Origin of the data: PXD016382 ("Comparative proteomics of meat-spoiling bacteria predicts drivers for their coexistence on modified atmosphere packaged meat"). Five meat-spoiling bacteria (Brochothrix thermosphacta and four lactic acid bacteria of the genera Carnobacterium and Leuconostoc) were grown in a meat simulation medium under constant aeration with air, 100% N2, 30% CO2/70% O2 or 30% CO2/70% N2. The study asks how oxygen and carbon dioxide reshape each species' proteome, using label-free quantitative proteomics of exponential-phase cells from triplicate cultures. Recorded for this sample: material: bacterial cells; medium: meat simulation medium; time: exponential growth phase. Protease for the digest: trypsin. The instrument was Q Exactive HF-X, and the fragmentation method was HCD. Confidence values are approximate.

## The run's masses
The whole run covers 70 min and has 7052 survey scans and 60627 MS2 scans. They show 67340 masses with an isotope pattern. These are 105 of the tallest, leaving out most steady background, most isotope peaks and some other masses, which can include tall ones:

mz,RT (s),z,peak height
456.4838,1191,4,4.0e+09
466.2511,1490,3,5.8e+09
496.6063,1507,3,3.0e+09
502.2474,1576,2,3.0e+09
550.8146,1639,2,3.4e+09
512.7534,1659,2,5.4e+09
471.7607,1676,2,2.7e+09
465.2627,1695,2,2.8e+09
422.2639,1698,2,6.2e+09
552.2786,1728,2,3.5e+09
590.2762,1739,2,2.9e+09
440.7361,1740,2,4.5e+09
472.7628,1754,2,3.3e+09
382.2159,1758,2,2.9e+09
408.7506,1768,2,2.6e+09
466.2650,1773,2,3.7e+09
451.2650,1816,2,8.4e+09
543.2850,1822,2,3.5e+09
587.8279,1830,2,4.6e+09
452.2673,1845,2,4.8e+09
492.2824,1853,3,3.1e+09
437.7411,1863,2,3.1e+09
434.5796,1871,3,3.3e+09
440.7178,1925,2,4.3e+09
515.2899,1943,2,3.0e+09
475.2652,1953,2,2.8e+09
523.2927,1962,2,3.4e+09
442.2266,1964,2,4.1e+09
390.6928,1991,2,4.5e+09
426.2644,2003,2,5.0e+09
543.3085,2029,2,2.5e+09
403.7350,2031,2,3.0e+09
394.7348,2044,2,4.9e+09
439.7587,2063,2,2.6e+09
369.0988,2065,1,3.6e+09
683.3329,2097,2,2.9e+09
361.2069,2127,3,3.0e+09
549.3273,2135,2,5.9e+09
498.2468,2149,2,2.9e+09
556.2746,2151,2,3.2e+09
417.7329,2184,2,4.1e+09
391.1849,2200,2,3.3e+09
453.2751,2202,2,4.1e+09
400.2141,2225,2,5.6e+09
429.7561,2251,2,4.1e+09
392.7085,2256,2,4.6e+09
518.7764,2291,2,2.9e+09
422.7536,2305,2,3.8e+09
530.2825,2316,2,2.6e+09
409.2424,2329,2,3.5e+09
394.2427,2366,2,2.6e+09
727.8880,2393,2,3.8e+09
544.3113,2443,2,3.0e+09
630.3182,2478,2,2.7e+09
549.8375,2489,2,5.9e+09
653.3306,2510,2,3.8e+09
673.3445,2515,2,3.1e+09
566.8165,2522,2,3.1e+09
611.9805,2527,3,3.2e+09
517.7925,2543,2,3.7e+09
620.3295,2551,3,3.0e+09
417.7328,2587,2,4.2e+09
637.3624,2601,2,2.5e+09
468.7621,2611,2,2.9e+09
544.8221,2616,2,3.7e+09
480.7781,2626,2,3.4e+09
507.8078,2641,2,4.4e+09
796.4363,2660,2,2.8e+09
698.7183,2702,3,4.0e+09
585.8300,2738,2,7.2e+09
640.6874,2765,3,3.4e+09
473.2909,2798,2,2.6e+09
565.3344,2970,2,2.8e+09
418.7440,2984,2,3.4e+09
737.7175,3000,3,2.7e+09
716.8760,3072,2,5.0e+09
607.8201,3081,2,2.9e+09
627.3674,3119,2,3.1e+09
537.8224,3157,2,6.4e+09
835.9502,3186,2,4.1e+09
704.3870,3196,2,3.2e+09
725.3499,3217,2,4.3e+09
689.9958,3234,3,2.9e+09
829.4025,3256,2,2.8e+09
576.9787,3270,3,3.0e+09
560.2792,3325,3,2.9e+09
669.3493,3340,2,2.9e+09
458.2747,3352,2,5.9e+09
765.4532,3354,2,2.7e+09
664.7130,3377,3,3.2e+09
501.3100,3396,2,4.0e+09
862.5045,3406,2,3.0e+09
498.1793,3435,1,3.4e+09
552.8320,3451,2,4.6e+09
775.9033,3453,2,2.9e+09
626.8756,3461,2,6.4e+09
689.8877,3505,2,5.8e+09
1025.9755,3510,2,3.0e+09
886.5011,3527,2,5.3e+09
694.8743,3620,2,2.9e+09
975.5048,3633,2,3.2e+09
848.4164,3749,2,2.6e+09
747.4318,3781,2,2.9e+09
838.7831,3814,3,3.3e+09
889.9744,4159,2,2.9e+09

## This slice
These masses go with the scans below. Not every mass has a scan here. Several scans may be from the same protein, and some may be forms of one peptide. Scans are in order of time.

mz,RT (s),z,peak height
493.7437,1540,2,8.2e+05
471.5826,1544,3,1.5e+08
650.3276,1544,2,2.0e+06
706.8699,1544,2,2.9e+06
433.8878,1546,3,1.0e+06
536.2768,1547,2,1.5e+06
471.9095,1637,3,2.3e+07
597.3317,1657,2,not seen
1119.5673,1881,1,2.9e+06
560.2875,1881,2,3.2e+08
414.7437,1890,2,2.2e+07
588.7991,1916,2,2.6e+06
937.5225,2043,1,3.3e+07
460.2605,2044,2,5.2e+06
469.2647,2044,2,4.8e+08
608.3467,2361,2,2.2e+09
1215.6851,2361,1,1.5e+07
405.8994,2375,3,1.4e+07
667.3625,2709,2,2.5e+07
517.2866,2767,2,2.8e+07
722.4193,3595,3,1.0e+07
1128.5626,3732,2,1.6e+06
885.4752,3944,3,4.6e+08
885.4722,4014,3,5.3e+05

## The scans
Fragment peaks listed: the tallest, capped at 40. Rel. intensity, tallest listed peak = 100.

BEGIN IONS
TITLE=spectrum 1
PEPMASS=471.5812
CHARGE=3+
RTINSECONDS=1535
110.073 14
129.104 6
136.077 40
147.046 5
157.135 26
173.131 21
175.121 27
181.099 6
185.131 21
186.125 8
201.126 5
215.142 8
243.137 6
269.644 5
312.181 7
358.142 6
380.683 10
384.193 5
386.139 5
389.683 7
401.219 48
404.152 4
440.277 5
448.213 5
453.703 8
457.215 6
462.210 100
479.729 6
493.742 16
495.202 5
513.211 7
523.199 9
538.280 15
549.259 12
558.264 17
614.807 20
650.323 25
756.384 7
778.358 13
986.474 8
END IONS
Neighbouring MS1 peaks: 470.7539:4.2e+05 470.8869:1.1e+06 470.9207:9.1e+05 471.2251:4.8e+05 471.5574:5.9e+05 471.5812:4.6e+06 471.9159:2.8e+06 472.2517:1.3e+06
Possible peptides: {"IAIETESNDKHR": "99%"}
Source protein: Response regulator transcription factor (KII88_01645, A0AB35FXG9)
Ions assigned:
immonium H: 110.073
a2+: 157.135
y1+: 175.121
b2+: 185.131
y4-NH3++: 269.644
y2+: 312.181
y3+: 440.277
y8++: 493.742
y4-NH3+: 538.280
y9-H2O++: 549.259
y9++: 558.264
y10++: 614.807
y11++: 650.323
y6+: 756.384
y8+: 986.474

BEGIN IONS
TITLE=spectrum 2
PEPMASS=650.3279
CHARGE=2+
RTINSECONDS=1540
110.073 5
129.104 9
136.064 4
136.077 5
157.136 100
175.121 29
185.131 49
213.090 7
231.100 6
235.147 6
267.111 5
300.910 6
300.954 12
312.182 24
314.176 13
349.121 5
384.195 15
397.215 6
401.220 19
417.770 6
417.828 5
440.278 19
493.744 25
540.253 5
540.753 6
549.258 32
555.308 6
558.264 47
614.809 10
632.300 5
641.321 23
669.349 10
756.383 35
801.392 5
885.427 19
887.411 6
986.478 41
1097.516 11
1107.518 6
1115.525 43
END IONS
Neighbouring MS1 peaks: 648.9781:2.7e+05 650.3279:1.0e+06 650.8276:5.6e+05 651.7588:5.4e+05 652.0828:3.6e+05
Compared with scan 1, the neutral mass is about 113.08 Da lighter. The two peak together, so the shorter may have broken off the longer in the ion source. Recurring here: scan 1's y1+, y2+, y3+, y6+, y8+, y8++, y9++ and y10++.
Possible peptides: {"AIETESNDKHR": "99%"}
Source protein: Response regulator transcription factor (KII88_01645, A0AB35FXG9)
Ions assigned:
immonium H: 110.073
a2+: 157.136
y1+: 175.121
b2+: 185.131
int. ET-H2O: 213.090
int. ET: 231.100
y2+: 312.182
b3+: 314.176
b4-H2O+: 397.215
y3+: 440.278
y8++: 493.744
y9-H2O++: 549.258
y4+: 555.308
y9++: 558.264
y10++: 614.809
prec-H2O++: 641.321
y5+: 669.349
y6+: 756.383
y7+: 885.427
y8+: 986.478
y9-H2O+: 1097.516
b10-H2O+: 1107.518
y9+: 1115.525

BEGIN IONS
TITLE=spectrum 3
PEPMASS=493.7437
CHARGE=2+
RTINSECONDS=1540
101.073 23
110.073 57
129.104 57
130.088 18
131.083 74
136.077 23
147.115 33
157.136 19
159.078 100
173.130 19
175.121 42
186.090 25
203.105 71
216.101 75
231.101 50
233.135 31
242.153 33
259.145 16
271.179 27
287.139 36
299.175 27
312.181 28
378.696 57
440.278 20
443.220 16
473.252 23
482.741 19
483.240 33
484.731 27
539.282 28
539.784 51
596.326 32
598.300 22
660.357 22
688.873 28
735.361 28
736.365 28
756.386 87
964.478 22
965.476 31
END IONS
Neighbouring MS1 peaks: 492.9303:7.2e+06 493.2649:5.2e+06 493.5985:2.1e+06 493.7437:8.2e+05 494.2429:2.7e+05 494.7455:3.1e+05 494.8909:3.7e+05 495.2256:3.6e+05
Compared with scan 2, this peptide measures about 313.17 Da lighter. The peaks in common include scan 2's y1+, y2+, y3+ and y6+.
Possible peptides: {"TESNDKHR": "99%"}
Source protein: Response regulator transcription factor (KII88_01645, A0AB35FXG9)
Ions assigned:
immonium H: 110.073
y1+: 175.121
a2+: 203.105
b2+: 231.101
y2+: 312.181
y6++: 378.696
y3+: 440.278
y7++: 443.220
y6+: 756.386

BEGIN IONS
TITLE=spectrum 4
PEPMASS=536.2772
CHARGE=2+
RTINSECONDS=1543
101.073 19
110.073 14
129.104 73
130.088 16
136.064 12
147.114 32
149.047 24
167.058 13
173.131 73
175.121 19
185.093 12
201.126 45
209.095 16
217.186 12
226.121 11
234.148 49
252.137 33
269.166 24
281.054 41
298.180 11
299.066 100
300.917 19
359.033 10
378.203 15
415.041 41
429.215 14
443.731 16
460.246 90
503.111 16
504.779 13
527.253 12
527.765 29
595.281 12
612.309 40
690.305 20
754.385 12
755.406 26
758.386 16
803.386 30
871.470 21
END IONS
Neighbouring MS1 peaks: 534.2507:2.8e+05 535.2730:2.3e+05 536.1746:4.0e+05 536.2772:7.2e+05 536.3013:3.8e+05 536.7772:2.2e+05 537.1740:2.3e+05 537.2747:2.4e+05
Possible peptides: {"(+26.02)-NKIDDPESK": "85%"}
Source protein: Response regulator transcription factor (KII88_01645, A0AB35FXG9)
Ions assigned:
y1-H2O+: 129.104
y1-NH3+: 130.088
y1+: 147.114
y2+: 234.148
b2-NH3+: 252.137
b2+: 269.166
y4+: 460.246
prec-NH3++: 527.765
b5-NH3+: 595.281
b5+: 612.309
y6+: 690.305
y7+: 803.386

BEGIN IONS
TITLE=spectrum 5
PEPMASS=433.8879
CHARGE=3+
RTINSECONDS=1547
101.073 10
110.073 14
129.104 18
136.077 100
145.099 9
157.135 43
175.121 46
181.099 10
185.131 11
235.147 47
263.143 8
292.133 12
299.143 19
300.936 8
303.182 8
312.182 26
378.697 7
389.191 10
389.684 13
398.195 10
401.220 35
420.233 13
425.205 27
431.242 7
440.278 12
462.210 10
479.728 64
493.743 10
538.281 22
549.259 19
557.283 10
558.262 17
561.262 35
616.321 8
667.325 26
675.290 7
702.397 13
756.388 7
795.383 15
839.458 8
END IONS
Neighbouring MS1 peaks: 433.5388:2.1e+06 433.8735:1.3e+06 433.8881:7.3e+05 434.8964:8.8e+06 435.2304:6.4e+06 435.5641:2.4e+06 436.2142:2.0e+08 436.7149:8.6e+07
Same neutral mass as scan 2, in a different charge state and at about the same time. Shared peaks include that scan's b2+, y1+, y2+, y3+, y6+, y8++ and y9++.
Possible peptides: {"AIETESNDKHR": "99%"}
Source protein: Response regulator transcription factor (KII88_01645, A0AB35FXG9)
Ions assigned:
immonium H: 110.073
a2+: 157.135
y1+: 175.121
b2+: 185.131
y2+: 312.182
y6++: 378.697
y3+: 440.278
y8++: 493.743
y4-NH3+: 538.281
y9-H2O++: 549.259
y9++: 558.262
y6+: 756.388

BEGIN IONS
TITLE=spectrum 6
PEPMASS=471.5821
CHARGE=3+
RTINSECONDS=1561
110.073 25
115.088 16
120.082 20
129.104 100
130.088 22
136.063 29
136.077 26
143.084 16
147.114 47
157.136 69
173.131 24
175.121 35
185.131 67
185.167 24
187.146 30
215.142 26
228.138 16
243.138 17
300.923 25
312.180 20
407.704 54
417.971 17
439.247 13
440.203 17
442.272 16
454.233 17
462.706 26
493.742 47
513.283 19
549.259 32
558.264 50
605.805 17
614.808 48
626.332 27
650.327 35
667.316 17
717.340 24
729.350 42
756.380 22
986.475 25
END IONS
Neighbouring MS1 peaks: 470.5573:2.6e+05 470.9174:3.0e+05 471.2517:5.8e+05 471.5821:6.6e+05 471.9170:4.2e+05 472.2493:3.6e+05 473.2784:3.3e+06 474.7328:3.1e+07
The same precursor as scan 1 and at about the same time. The peaks in common include scan 1's y1+, y2+, y6+, y8+, y8++, y9++, y10++ and y11++.
Possible peptides: {"IAIETESNDKHR": "99%"}
Source protein: Response regulator transcription factor (KII88_01645, A0AB35FXG9)
Ions assigned:
immonium H: 110.073
a2+: 157.136
y1+: 175.121
b2+: 185.131
int. IE-CO: 215.142
int. IE: 243.138
y2+: 312.180
y8++: 493.742
y9-H2O++: 549.259
y9++: 558.264
y10-H2O++: 605.805
y10++: 614.808
y11++: 650.327
y6+: 756.380
y8+: 986.475

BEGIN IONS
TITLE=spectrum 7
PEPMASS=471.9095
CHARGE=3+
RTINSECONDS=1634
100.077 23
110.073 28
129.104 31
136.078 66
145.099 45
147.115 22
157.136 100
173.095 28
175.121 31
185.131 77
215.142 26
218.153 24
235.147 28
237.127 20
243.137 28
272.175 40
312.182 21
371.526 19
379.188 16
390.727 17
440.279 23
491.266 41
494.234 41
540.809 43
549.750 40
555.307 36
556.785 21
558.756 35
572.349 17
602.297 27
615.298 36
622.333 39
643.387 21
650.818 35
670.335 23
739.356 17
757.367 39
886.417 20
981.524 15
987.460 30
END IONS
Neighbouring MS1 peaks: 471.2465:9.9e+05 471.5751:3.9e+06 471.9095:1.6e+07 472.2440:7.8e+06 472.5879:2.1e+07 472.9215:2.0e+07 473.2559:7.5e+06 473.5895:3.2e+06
Against scan 6, this peptide measures about 0.98 Da heavier. The peaks in common include that scan's b2+, y1+ and y2+. Shifted by that mass, divided by the ion's charge: scan 6's y6+ to 757.367, y8+ to 987.460, y8++ to 494.234, y9++ to 558.756, y10++ to 615.298.
Possible peptides: {"IAIETESN(+0.98)DKHR": "99%"}
Source protein: Response regulator transcription factor (KII88_01645, A0AB35FXG9)
Ions assigned:
immonium H: 110.073
a2+: 157.136
y1+: 175.121
b2+: 185.131
int. IE-CO: 215.142
int. IE: 243.137
y2+: 312.182
y6++: 379.188
y3+: 440.279
y8++: 494.234
y9-H2O++: 549.750
y4+: 555.307
y9++: 558.756
y10++: 615.298
y11++: 650.818
y5+: 670.335
y6-H2O+: 739.356
y6+: 757.367
y7+: 886.417
y8+: 987.460

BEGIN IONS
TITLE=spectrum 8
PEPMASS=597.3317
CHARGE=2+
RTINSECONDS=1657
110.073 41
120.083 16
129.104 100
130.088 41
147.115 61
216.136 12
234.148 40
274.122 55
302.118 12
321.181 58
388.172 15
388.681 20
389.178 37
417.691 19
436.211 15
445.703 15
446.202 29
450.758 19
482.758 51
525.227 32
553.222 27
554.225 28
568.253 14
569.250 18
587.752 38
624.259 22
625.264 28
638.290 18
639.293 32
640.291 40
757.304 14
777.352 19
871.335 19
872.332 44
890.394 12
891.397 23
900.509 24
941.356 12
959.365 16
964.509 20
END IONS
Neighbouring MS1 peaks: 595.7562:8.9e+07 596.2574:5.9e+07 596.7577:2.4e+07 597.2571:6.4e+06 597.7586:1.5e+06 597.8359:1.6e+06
Possible peptides: {"KTPIIM(+15.99)M(+15.99)TAR": "60%"}
Source protein: Response regulator transcription factor (KII88_01645, A0AB35FXG9), if the peptide is right
Ions assigned:
y8++: 482.758
y5-NH3+: 624.259
y8+: 964.509

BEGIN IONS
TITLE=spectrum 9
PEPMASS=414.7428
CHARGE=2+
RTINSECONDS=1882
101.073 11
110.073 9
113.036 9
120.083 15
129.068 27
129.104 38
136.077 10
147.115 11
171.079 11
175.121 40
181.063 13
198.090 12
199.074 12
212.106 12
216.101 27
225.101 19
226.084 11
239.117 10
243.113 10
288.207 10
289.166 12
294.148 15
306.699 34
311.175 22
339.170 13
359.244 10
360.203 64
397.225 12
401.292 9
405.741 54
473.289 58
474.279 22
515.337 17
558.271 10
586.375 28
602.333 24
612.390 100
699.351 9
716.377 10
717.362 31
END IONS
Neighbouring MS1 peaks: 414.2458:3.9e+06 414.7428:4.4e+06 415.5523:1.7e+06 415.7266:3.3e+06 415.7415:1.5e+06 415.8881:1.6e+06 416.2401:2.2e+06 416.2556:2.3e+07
Possible peptides: {"QNILANR": "99%"}
Source protein: Uncharacterized protein (KII88_06330, A0AB35G0M2)
Ions assigned:
a1+: 101.073
y1+: 175.121
b2-H2O+: 225.101
b2-NH3+: 226.084
b2+: 243.113
y2+: 289.166
b3-NH3+: 339.170
y3+: 360.203
prec-H2O++: 405.741
y4+: 473.289
y5+: 586.375

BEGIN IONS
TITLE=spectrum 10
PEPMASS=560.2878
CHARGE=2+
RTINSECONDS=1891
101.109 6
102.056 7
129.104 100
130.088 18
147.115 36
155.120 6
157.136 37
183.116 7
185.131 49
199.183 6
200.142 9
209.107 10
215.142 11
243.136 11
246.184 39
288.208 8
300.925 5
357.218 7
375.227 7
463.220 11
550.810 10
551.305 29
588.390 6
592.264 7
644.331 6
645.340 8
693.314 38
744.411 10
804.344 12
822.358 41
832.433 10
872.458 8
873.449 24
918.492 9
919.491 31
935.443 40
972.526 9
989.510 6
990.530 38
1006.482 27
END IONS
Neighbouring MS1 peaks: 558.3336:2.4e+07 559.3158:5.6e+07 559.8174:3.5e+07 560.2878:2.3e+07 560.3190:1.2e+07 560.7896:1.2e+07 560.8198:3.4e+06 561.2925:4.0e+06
Relative to scan 1, the neutral mass is about 293.16 Da lighter. Recurring here: that scan's b2+. Shifted by that mass: that scan's y3+ to 147.115 (y1+ here), y6+ to 463.220 (y4+ here), y8+ to 693.314 (y6+ here).
Possible peptides: {"IAIETESNDK": "99%"}
Source protein: Response regulator transcription factor (KII88_01645, A0AB35FXG9)
Ions assigned:
immonium K: 101.109
immonium E: 102.056
y1-H2O+: 129.104
y1-NH3+: 130.088
y1+: 147.115
a2+: 157.136
b2+: 185.131
int. IE-CO: 215.142
int. IE: 243.136
y4+: 463.220
y5+: 592.264
y6+: 693.314
y7-H2O+: 804.344
y7+: 822.358
y8+: 935.443
y9+: 1006.482

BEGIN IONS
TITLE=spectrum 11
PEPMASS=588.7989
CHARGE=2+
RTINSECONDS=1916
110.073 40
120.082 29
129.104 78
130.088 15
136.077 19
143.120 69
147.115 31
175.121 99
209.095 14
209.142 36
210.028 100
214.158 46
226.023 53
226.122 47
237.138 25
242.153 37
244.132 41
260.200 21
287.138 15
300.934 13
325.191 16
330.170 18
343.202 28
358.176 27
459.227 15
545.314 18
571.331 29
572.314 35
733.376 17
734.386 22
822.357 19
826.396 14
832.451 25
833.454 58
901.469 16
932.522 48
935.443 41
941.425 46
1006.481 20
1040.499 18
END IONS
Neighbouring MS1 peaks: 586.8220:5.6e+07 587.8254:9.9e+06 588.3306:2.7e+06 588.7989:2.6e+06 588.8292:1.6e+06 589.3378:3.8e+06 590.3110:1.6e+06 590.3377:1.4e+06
Possible peptides: {"(+57.02)-IAIETESNDK": "35%"}
Source protein: Response regulator transcription factor (KII88_01645, A0AB35FXG9), if the peptide is right
Ions assigned:
y1-H2O+: 129.104
y1-NH3+: 130.088
a1+: 143.120
y1+: 147.115
a2+: 214.158
b2+: 242.153
y2-H2O+: 244.132
y3-H2O+: 358.176
y7+: 822.357
y8+: 935.443
y9+: 1006.481

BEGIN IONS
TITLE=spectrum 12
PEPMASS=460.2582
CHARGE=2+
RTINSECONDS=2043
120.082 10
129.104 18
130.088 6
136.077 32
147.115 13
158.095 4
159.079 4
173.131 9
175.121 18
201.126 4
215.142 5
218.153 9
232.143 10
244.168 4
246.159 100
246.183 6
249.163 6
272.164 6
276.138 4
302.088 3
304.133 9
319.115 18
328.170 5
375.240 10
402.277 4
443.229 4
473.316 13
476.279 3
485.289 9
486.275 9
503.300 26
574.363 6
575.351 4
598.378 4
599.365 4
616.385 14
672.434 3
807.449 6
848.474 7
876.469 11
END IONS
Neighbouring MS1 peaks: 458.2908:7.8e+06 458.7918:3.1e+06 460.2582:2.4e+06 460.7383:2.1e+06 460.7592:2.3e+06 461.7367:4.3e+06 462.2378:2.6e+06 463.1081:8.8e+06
Possible peptides: {"AS(-18.01)YIQTVR": "75%"}
Source protein: Response regulator transcription factor (KII88_01645, A0AB35FXG9), if the peptide is right
Ions assigned:
immonium Y: 136.077
y1-NH3+: 158.095
y1+: 175.121
a3+: 276.138
b3+: 304.133
y3+: 375.240
y4-H2O+: 485.289
y4-NH3+: 486.275
y4+: 503.300
y5-H2O+: 598.378
y5-NH3+: 599.365
y5+: 616.385
y7+: 848.474

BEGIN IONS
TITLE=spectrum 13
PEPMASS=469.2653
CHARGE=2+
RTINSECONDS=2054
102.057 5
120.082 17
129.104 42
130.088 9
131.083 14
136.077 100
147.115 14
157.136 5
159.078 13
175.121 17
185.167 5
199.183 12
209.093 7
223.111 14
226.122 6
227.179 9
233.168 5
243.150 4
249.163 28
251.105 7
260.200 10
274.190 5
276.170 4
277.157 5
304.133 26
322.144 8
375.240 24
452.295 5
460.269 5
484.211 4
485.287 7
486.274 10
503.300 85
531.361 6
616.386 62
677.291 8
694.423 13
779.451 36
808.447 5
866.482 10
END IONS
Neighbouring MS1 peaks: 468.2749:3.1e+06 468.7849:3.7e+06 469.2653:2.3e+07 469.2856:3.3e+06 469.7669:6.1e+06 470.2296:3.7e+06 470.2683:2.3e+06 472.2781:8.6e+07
Possible peptides: {"ASYIQTVR": "99%"}
Source protein: Response regulator transcription factor (KII88_01645, A0AB35FXG9)
Ions assigned:
a2+: 131.083
immonium Y: 136.077
b2+: 159.078
y1+: 175.121
int. SY-CO: 223.111
y4-H2O++: 243.150
int. YI-CO: 249.163
int. SY: 251.105
y2+: 274.190
int. YI: 277.157
b3-H2O+: 304.133
b3+: 322.144
y3+: 375.240
y4-H2O+: 485.287
y4-NH3+: 486.274
y4+: 503.300
y5+: 616.386
y6+: 779.451
y7+: 866.482

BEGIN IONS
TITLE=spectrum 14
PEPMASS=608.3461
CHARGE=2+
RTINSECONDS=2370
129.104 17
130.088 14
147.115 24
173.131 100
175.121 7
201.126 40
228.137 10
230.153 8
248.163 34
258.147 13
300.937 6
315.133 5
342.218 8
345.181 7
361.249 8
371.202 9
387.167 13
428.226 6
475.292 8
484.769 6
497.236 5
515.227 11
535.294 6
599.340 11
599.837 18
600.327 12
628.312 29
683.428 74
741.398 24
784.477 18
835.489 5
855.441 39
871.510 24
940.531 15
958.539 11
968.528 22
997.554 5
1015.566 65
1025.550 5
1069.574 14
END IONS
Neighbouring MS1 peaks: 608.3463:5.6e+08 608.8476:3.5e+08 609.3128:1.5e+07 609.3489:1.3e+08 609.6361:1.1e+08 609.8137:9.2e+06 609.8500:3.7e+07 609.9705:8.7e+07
Possible peptides: {"RDDQIINLTK": "99%"}
Source protein: Response regulator transcription factor (KII88_01645, A0AB35FXG9)
Ions assigned:
y1-H2O+: 129.104
y1-NH3+: 130.088
y1+: 147.115
int. IN: 228.137
y2-H2O+: 230.153
y2+: 248.163
y3+: 361.249
b6++: 371.202
b3+: 387.167
b7++: 428.226
y4+: 475.292
b8++: 484.769
b4+: 515.227
b9++: 535.294
prec-H2O++: 599.340
prec-NH3++: 599.837
b5+: 628.312
b6+: 741.398
b7+: 855.441
a8+: 940.531
b8+: 968.528
b9+: 1069.574

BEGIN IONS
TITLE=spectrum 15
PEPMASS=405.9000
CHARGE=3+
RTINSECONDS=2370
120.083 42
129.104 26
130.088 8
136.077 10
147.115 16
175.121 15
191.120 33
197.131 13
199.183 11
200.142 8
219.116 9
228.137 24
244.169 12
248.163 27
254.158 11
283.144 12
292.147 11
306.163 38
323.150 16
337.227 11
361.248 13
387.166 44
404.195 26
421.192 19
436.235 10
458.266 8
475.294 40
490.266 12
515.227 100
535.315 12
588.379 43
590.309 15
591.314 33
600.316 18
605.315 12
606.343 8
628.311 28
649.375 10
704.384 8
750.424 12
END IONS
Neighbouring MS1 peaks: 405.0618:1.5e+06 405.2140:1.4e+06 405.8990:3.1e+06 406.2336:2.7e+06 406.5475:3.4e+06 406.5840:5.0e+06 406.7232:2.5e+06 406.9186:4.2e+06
Same neutral mass as scan 14, in a different charge state and at about the same time. Shared peaks include that scan's b3+, b4+, b5+, y1+, y2+, y3+ and y4+.
Possible peptides: {"RDDQIINLTK": "99%"}
Source protein: Response regulator transcription factor (KII88_01645, A0AB35FXG9)
Ions assigned:
y1-H2O+: 129.104
y1-NH3+: 130.088
y1+: 147.115
y2+: 248.163
y3+: 361.248
b3+: 387.166
y4-NH3+: 458.266
y4+: 475.294
b4+: 515.227
y5+: 588.379
a5+: 600.316
b5+: 628.311

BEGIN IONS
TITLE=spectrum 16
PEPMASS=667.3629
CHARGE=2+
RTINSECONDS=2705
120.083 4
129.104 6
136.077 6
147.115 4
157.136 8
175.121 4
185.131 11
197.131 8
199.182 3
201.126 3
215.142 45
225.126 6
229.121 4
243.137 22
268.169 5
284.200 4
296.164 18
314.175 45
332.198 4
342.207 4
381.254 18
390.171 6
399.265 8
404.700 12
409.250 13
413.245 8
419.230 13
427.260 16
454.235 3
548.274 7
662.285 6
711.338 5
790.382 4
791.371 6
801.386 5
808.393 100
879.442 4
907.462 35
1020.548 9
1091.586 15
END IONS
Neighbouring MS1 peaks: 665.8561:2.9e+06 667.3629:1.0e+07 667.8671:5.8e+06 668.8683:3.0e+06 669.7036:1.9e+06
Possible peptides: {"EIAIVPYESNAK": "99%"}
Source protein: Uncharacterized protein (KII88_06330, A0AB35G0M2)
Ions assigned:
y1-H2O+: 129.104
immonium Y: 136.077
y1+: 147.115
int. IA-CO: 157.136
int. IA: 185.131
int. VP: 197.131
y2-NH3+: 201.126
a2+: 215.142
b2-H2O+: 225.126
b2+: 243.137
int. AIV: 284.200
b3-H2O+: 296.164
b3+: 314.175
y3+: 332.198
int. AIVP: 381.254
int. PYE: 390.171
a4+: 399.265
y7++: 404.700
b4-H2O+: 409.250
y4+: 419.230
b4+: 427.260
y8++: 454.235
y5+: 548.274
int. PYESNA: 662.285
y6+: 711.338
y7-H2O+: 790.382
y7-NH3+: 791.371
y7+: 808.393
y8+: 907.462
y9+: 1020.548
y10+: 1091.586

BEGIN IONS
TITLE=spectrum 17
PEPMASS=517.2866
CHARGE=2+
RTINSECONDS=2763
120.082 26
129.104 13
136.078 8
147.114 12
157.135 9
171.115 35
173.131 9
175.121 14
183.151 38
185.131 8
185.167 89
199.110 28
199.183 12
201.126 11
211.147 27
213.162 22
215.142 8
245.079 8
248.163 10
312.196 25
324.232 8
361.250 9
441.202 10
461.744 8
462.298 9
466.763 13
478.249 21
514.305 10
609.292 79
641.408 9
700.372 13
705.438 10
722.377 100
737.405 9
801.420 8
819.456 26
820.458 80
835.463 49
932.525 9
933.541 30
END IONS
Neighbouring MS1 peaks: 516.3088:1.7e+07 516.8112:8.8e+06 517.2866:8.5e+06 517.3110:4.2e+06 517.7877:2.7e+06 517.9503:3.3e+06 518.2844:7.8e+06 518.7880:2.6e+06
Possible peptides: {"TPIIMMTAR": "99%"}
Source protein: Response regulator transcription factor (KII88_01645, A0AB35FXG9)
Ions assigned:
a2+: 171.115
y1+: 175.121
b2+: 199.110
b3+: 312.196
int. PII: 324.232
y8++: 466.763
y4+: 478.249
y5+: 609.292
y6+: 722.377
y7+: 835.463
y8+: 932.525

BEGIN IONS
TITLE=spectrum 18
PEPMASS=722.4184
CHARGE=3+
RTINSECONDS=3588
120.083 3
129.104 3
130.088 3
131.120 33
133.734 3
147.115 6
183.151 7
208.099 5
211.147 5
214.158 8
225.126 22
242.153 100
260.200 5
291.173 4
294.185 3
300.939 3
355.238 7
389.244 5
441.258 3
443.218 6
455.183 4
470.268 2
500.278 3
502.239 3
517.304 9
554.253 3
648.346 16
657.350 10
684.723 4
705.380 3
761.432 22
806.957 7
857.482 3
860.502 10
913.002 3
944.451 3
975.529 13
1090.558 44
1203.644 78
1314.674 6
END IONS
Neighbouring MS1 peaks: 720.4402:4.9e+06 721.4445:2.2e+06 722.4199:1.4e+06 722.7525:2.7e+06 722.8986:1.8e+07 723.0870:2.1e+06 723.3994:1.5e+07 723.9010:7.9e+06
Possible peptides: {"IPIQTPLEQLHQNVLFFK": "90%"}
Source protein: Uncharacterized protein (KII88_06330, A0AB35G0M2)
Ions assigned:
immonium F: 120.083
y1-H2O+: 129.104
y1-NH3+: 130.088
y1+: 147.115
a2+: 183.151
b2+: 211.147
y2+: 294.185
y3+: 441.258
y17+++: 684.723
y13++: 806.957
y14++: 857.482
y15-NH3++: 913.002

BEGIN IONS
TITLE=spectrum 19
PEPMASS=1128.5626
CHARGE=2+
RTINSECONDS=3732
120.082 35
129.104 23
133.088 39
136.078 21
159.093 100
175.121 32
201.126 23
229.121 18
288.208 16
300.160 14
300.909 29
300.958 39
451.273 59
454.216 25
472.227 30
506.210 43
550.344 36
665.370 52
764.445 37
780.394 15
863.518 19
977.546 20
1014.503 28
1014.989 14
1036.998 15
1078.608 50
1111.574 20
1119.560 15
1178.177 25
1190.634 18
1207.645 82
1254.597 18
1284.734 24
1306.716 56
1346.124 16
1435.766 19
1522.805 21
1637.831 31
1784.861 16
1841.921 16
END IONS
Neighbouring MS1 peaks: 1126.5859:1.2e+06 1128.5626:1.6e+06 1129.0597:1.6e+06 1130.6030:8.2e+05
Possible peptides: {"EVWGFDSEVETNVVDVYIR": "99%"}
Source protein: Response regulator transcription factor (KII88_01645, A0AB35FXG9)
Ions assigned:
immonium F: 120.082
immonium Y: 136.078
immonium W: 159.093
y1+: 175.121
a2+: 201.126
b2+: 229.121
y2+: 288.208
y3+: 451.273
b4-H2O+: 454.216
b4+: 472.227
int. WGFD: 506.210
y4+: 550.344
y5+: 665.370
y6+: 764.445
y7+: 863.518
y8+: 977.546
y17++: 1014.503
y9+: 1078.608
prec-H2O++: 1119.560
y10-NH3+: 1190.634
y10+: 1207.645
y11+: 1306.716
y12+: 1435.766
y13+: 1522.805
y14+: 1637.831
y16+: 1841.921

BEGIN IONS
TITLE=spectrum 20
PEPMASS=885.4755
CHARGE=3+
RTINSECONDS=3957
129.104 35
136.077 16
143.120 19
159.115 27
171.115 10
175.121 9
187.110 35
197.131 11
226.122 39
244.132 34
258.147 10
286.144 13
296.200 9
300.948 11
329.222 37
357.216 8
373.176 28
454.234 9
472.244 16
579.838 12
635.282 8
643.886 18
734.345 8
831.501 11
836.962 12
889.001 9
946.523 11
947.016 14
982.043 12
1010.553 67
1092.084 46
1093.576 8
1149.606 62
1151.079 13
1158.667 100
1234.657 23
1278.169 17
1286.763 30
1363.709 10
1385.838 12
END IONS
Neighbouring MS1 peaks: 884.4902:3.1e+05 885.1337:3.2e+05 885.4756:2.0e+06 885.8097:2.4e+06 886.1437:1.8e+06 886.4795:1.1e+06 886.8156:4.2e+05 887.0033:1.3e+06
Possible peptides: {"VSGLDYGADDYLVKPFAIEELLAR": "99%"}
Source protein: Response regulator transcription factor (KII88_01645, A0AB35FXG9)
Ions assigned:
immonium Y: 136.077
int. GL-CO: 143.120
a2+: 159.115
int. GL: 171.115
y1+: 175.121
b2+: 187.110
b3-H2O+: 226.122
b3+: 244.132
int. SGL: 258.147
int. GLD: 286.144
a4+: 329.222
b4+: 357.216
int. SGLD: 373.176
b5-H2O+: 454.234
b5+: 472.244
y10++: 579.838
y11++: 643.886
y14++: 831.501
y15++: 889.001
y16++: 946.523
y17++: 982.043
y18++: 1010.553
y19++: 1092.084
y20++: 1149.606
y10+: 1158.667
y22++: 1234.657
y23++: 1278.169
y11+: 1286.763
y12+: 1385.838

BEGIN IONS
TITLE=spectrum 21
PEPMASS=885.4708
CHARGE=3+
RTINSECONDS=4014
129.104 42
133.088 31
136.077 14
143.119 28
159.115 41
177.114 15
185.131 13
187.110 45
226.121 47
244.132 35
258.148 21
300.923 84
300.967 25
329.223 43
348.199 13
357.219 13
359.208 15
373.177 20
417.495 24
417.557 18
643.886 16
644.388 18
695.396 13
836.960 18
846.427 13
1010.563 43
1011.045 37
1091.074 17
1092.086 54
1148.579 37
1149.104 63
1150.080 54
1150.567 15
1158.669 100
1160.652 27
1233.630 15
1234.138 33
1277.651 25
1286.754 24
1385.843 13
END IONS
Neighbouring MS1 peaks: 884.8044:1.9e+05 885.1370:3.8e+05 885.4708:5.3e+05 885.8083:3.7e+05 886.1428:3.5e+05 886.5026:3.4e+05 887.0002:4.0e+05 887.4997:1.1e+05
The same precursor as scan 20. The peaks in common include scan 20's b3+, b4+, y10+, y11+, y11++, y12+, y18++ and y19++.
Possible peptides: {"VSGLDYGADDYLVKPFAIEELLAR": "90%"}
Source protein: Response regulator transcription factor (KII88_01645, A0AB35FXG9)
Ions assigned:
immonium Y: 136.077
a2+: 159.115
b2+: 187.110
b3-H2O+: 226.121
b3+: 244.132
int. SGL: 258.148
a4+: 329.223
b4+: 357.219
int. SGLD: 373.177
y11++: 643.886
y11++ isotope: 644.388
y18++: 1010.563
y19++: 1092.086
b21++: 1148.579
y10+: 1158.669
y11+: 1286.754
y12+: 1385.843

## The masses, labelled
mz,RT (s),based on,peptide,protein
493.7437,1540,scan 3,TESNDKHR,Response regulator transcription factor (A0AB35FXG9)
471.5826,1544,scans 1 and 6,IAIETESNDKHR,Response regulator transcription factor (A0AB35FXG9)
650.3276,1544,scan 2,AIETESNDKHR,Response regulator transcription factor (A0AB35FXG9)
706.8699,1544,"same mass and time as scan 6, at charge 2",IAIETESNDKHR,Response regulator transcription factor (A0AB35FXG9)
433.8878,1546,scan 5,AIETESNDKHR,Response regulator transcription factor (A0AB35FXG9)
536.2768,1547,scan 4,(+26.02)-NKIDDPESK,Response regulator transcription factor (A0AB35FXG9)
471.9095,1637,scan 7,IAIETESN(+0.98)DKHR,Response regulator transcription factor (A0AB35FXG9)
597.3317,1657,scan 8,KTPIIM(+15.99)M(+15.99)TAR (uncertain),"Response regulator transcription factor (A0AB35FXG9), if the peptide is right"
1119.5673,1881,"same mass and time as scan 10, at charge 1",IAIETESNDK,Response regulator transcription factor (A0AB35FXG9)
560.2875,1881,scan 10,IAIETESNDK,Response regulator transcription factor (A0AB35FXG9)
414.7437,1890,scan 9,QNILANR,Uncharacterized protein (A0AB35G0M2)
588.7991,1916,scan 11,(+57.02)-IAIETESNDK (only a guess),"Response regulator transcription factor (A0AB35FXG9), if the peptide is right"
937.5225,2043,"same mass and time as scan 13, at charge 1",ASYIQTVR,Response regulator transcription factor (A0AB35FXG9)
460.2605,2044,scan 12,AS(-18.01)YIQTVR (uncertain),"Response regulator transcription factor (A0AB35FXG9), if the peptide is right"
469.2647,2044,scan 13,ASYIQTVR,Response regulator transcription factor (A0AB35FXG9)
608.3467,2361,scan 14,RDDQIINLTK,Response regulator transcription factor (A0AB35FXG9)
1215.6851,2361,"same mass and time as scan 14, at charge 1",RDDQIINLTK,Response regulator transcription factor (A0AB35FXG9)
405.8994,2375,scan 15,RDDQIINLTK,Response regulator transcription factor (A0AB35FXG9)
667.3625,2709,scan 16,EIAIVPYESNAK,Uncharacterized protein (A0AB35G0M2)
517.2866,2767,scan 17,TPIIMMTAR,Response regulator transcription factor (A0AB35FXG9)
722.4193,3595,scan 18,IPIQTPLEQLHQNVLFFK,Uncharacterized protein (A0AB35G0M2)
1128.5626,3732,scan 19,EVWGFDSEVETNVVDVYIR,Response regulator transcription factor (A0AB35FXG9)
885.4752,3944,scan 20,VSGLDYGADDYLVKPFAIEELLAR,Response regulator transcription factor (A0AB35FXG9)
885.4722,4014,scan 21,VSGLDYGADDYLVKPFAIEELLAR,Response regulator transcription factor (A0AB35FXG9)

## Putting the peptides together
- Scans 1, 2, 3, 4, 5, 6, 7, 10, 13, 14, 15, 17, 19, 20 and 21: 10 peptides of Response regulator transcription factor (KII88_01645, A0AB35FXG9). These scans cover residues 73-81, 88-111, 119-130, 149-158, 183-201 and 205-221 of its 229 residues. Scans 8, 11 and 12 may belong here too.
- Scans 9, 16 and 18: 3 peptides of Uncharacterized protein (KII88_06330, A0AB35G0M2). These scans cover residues 3-20, 32-38 and 55-66 of its 144 residues.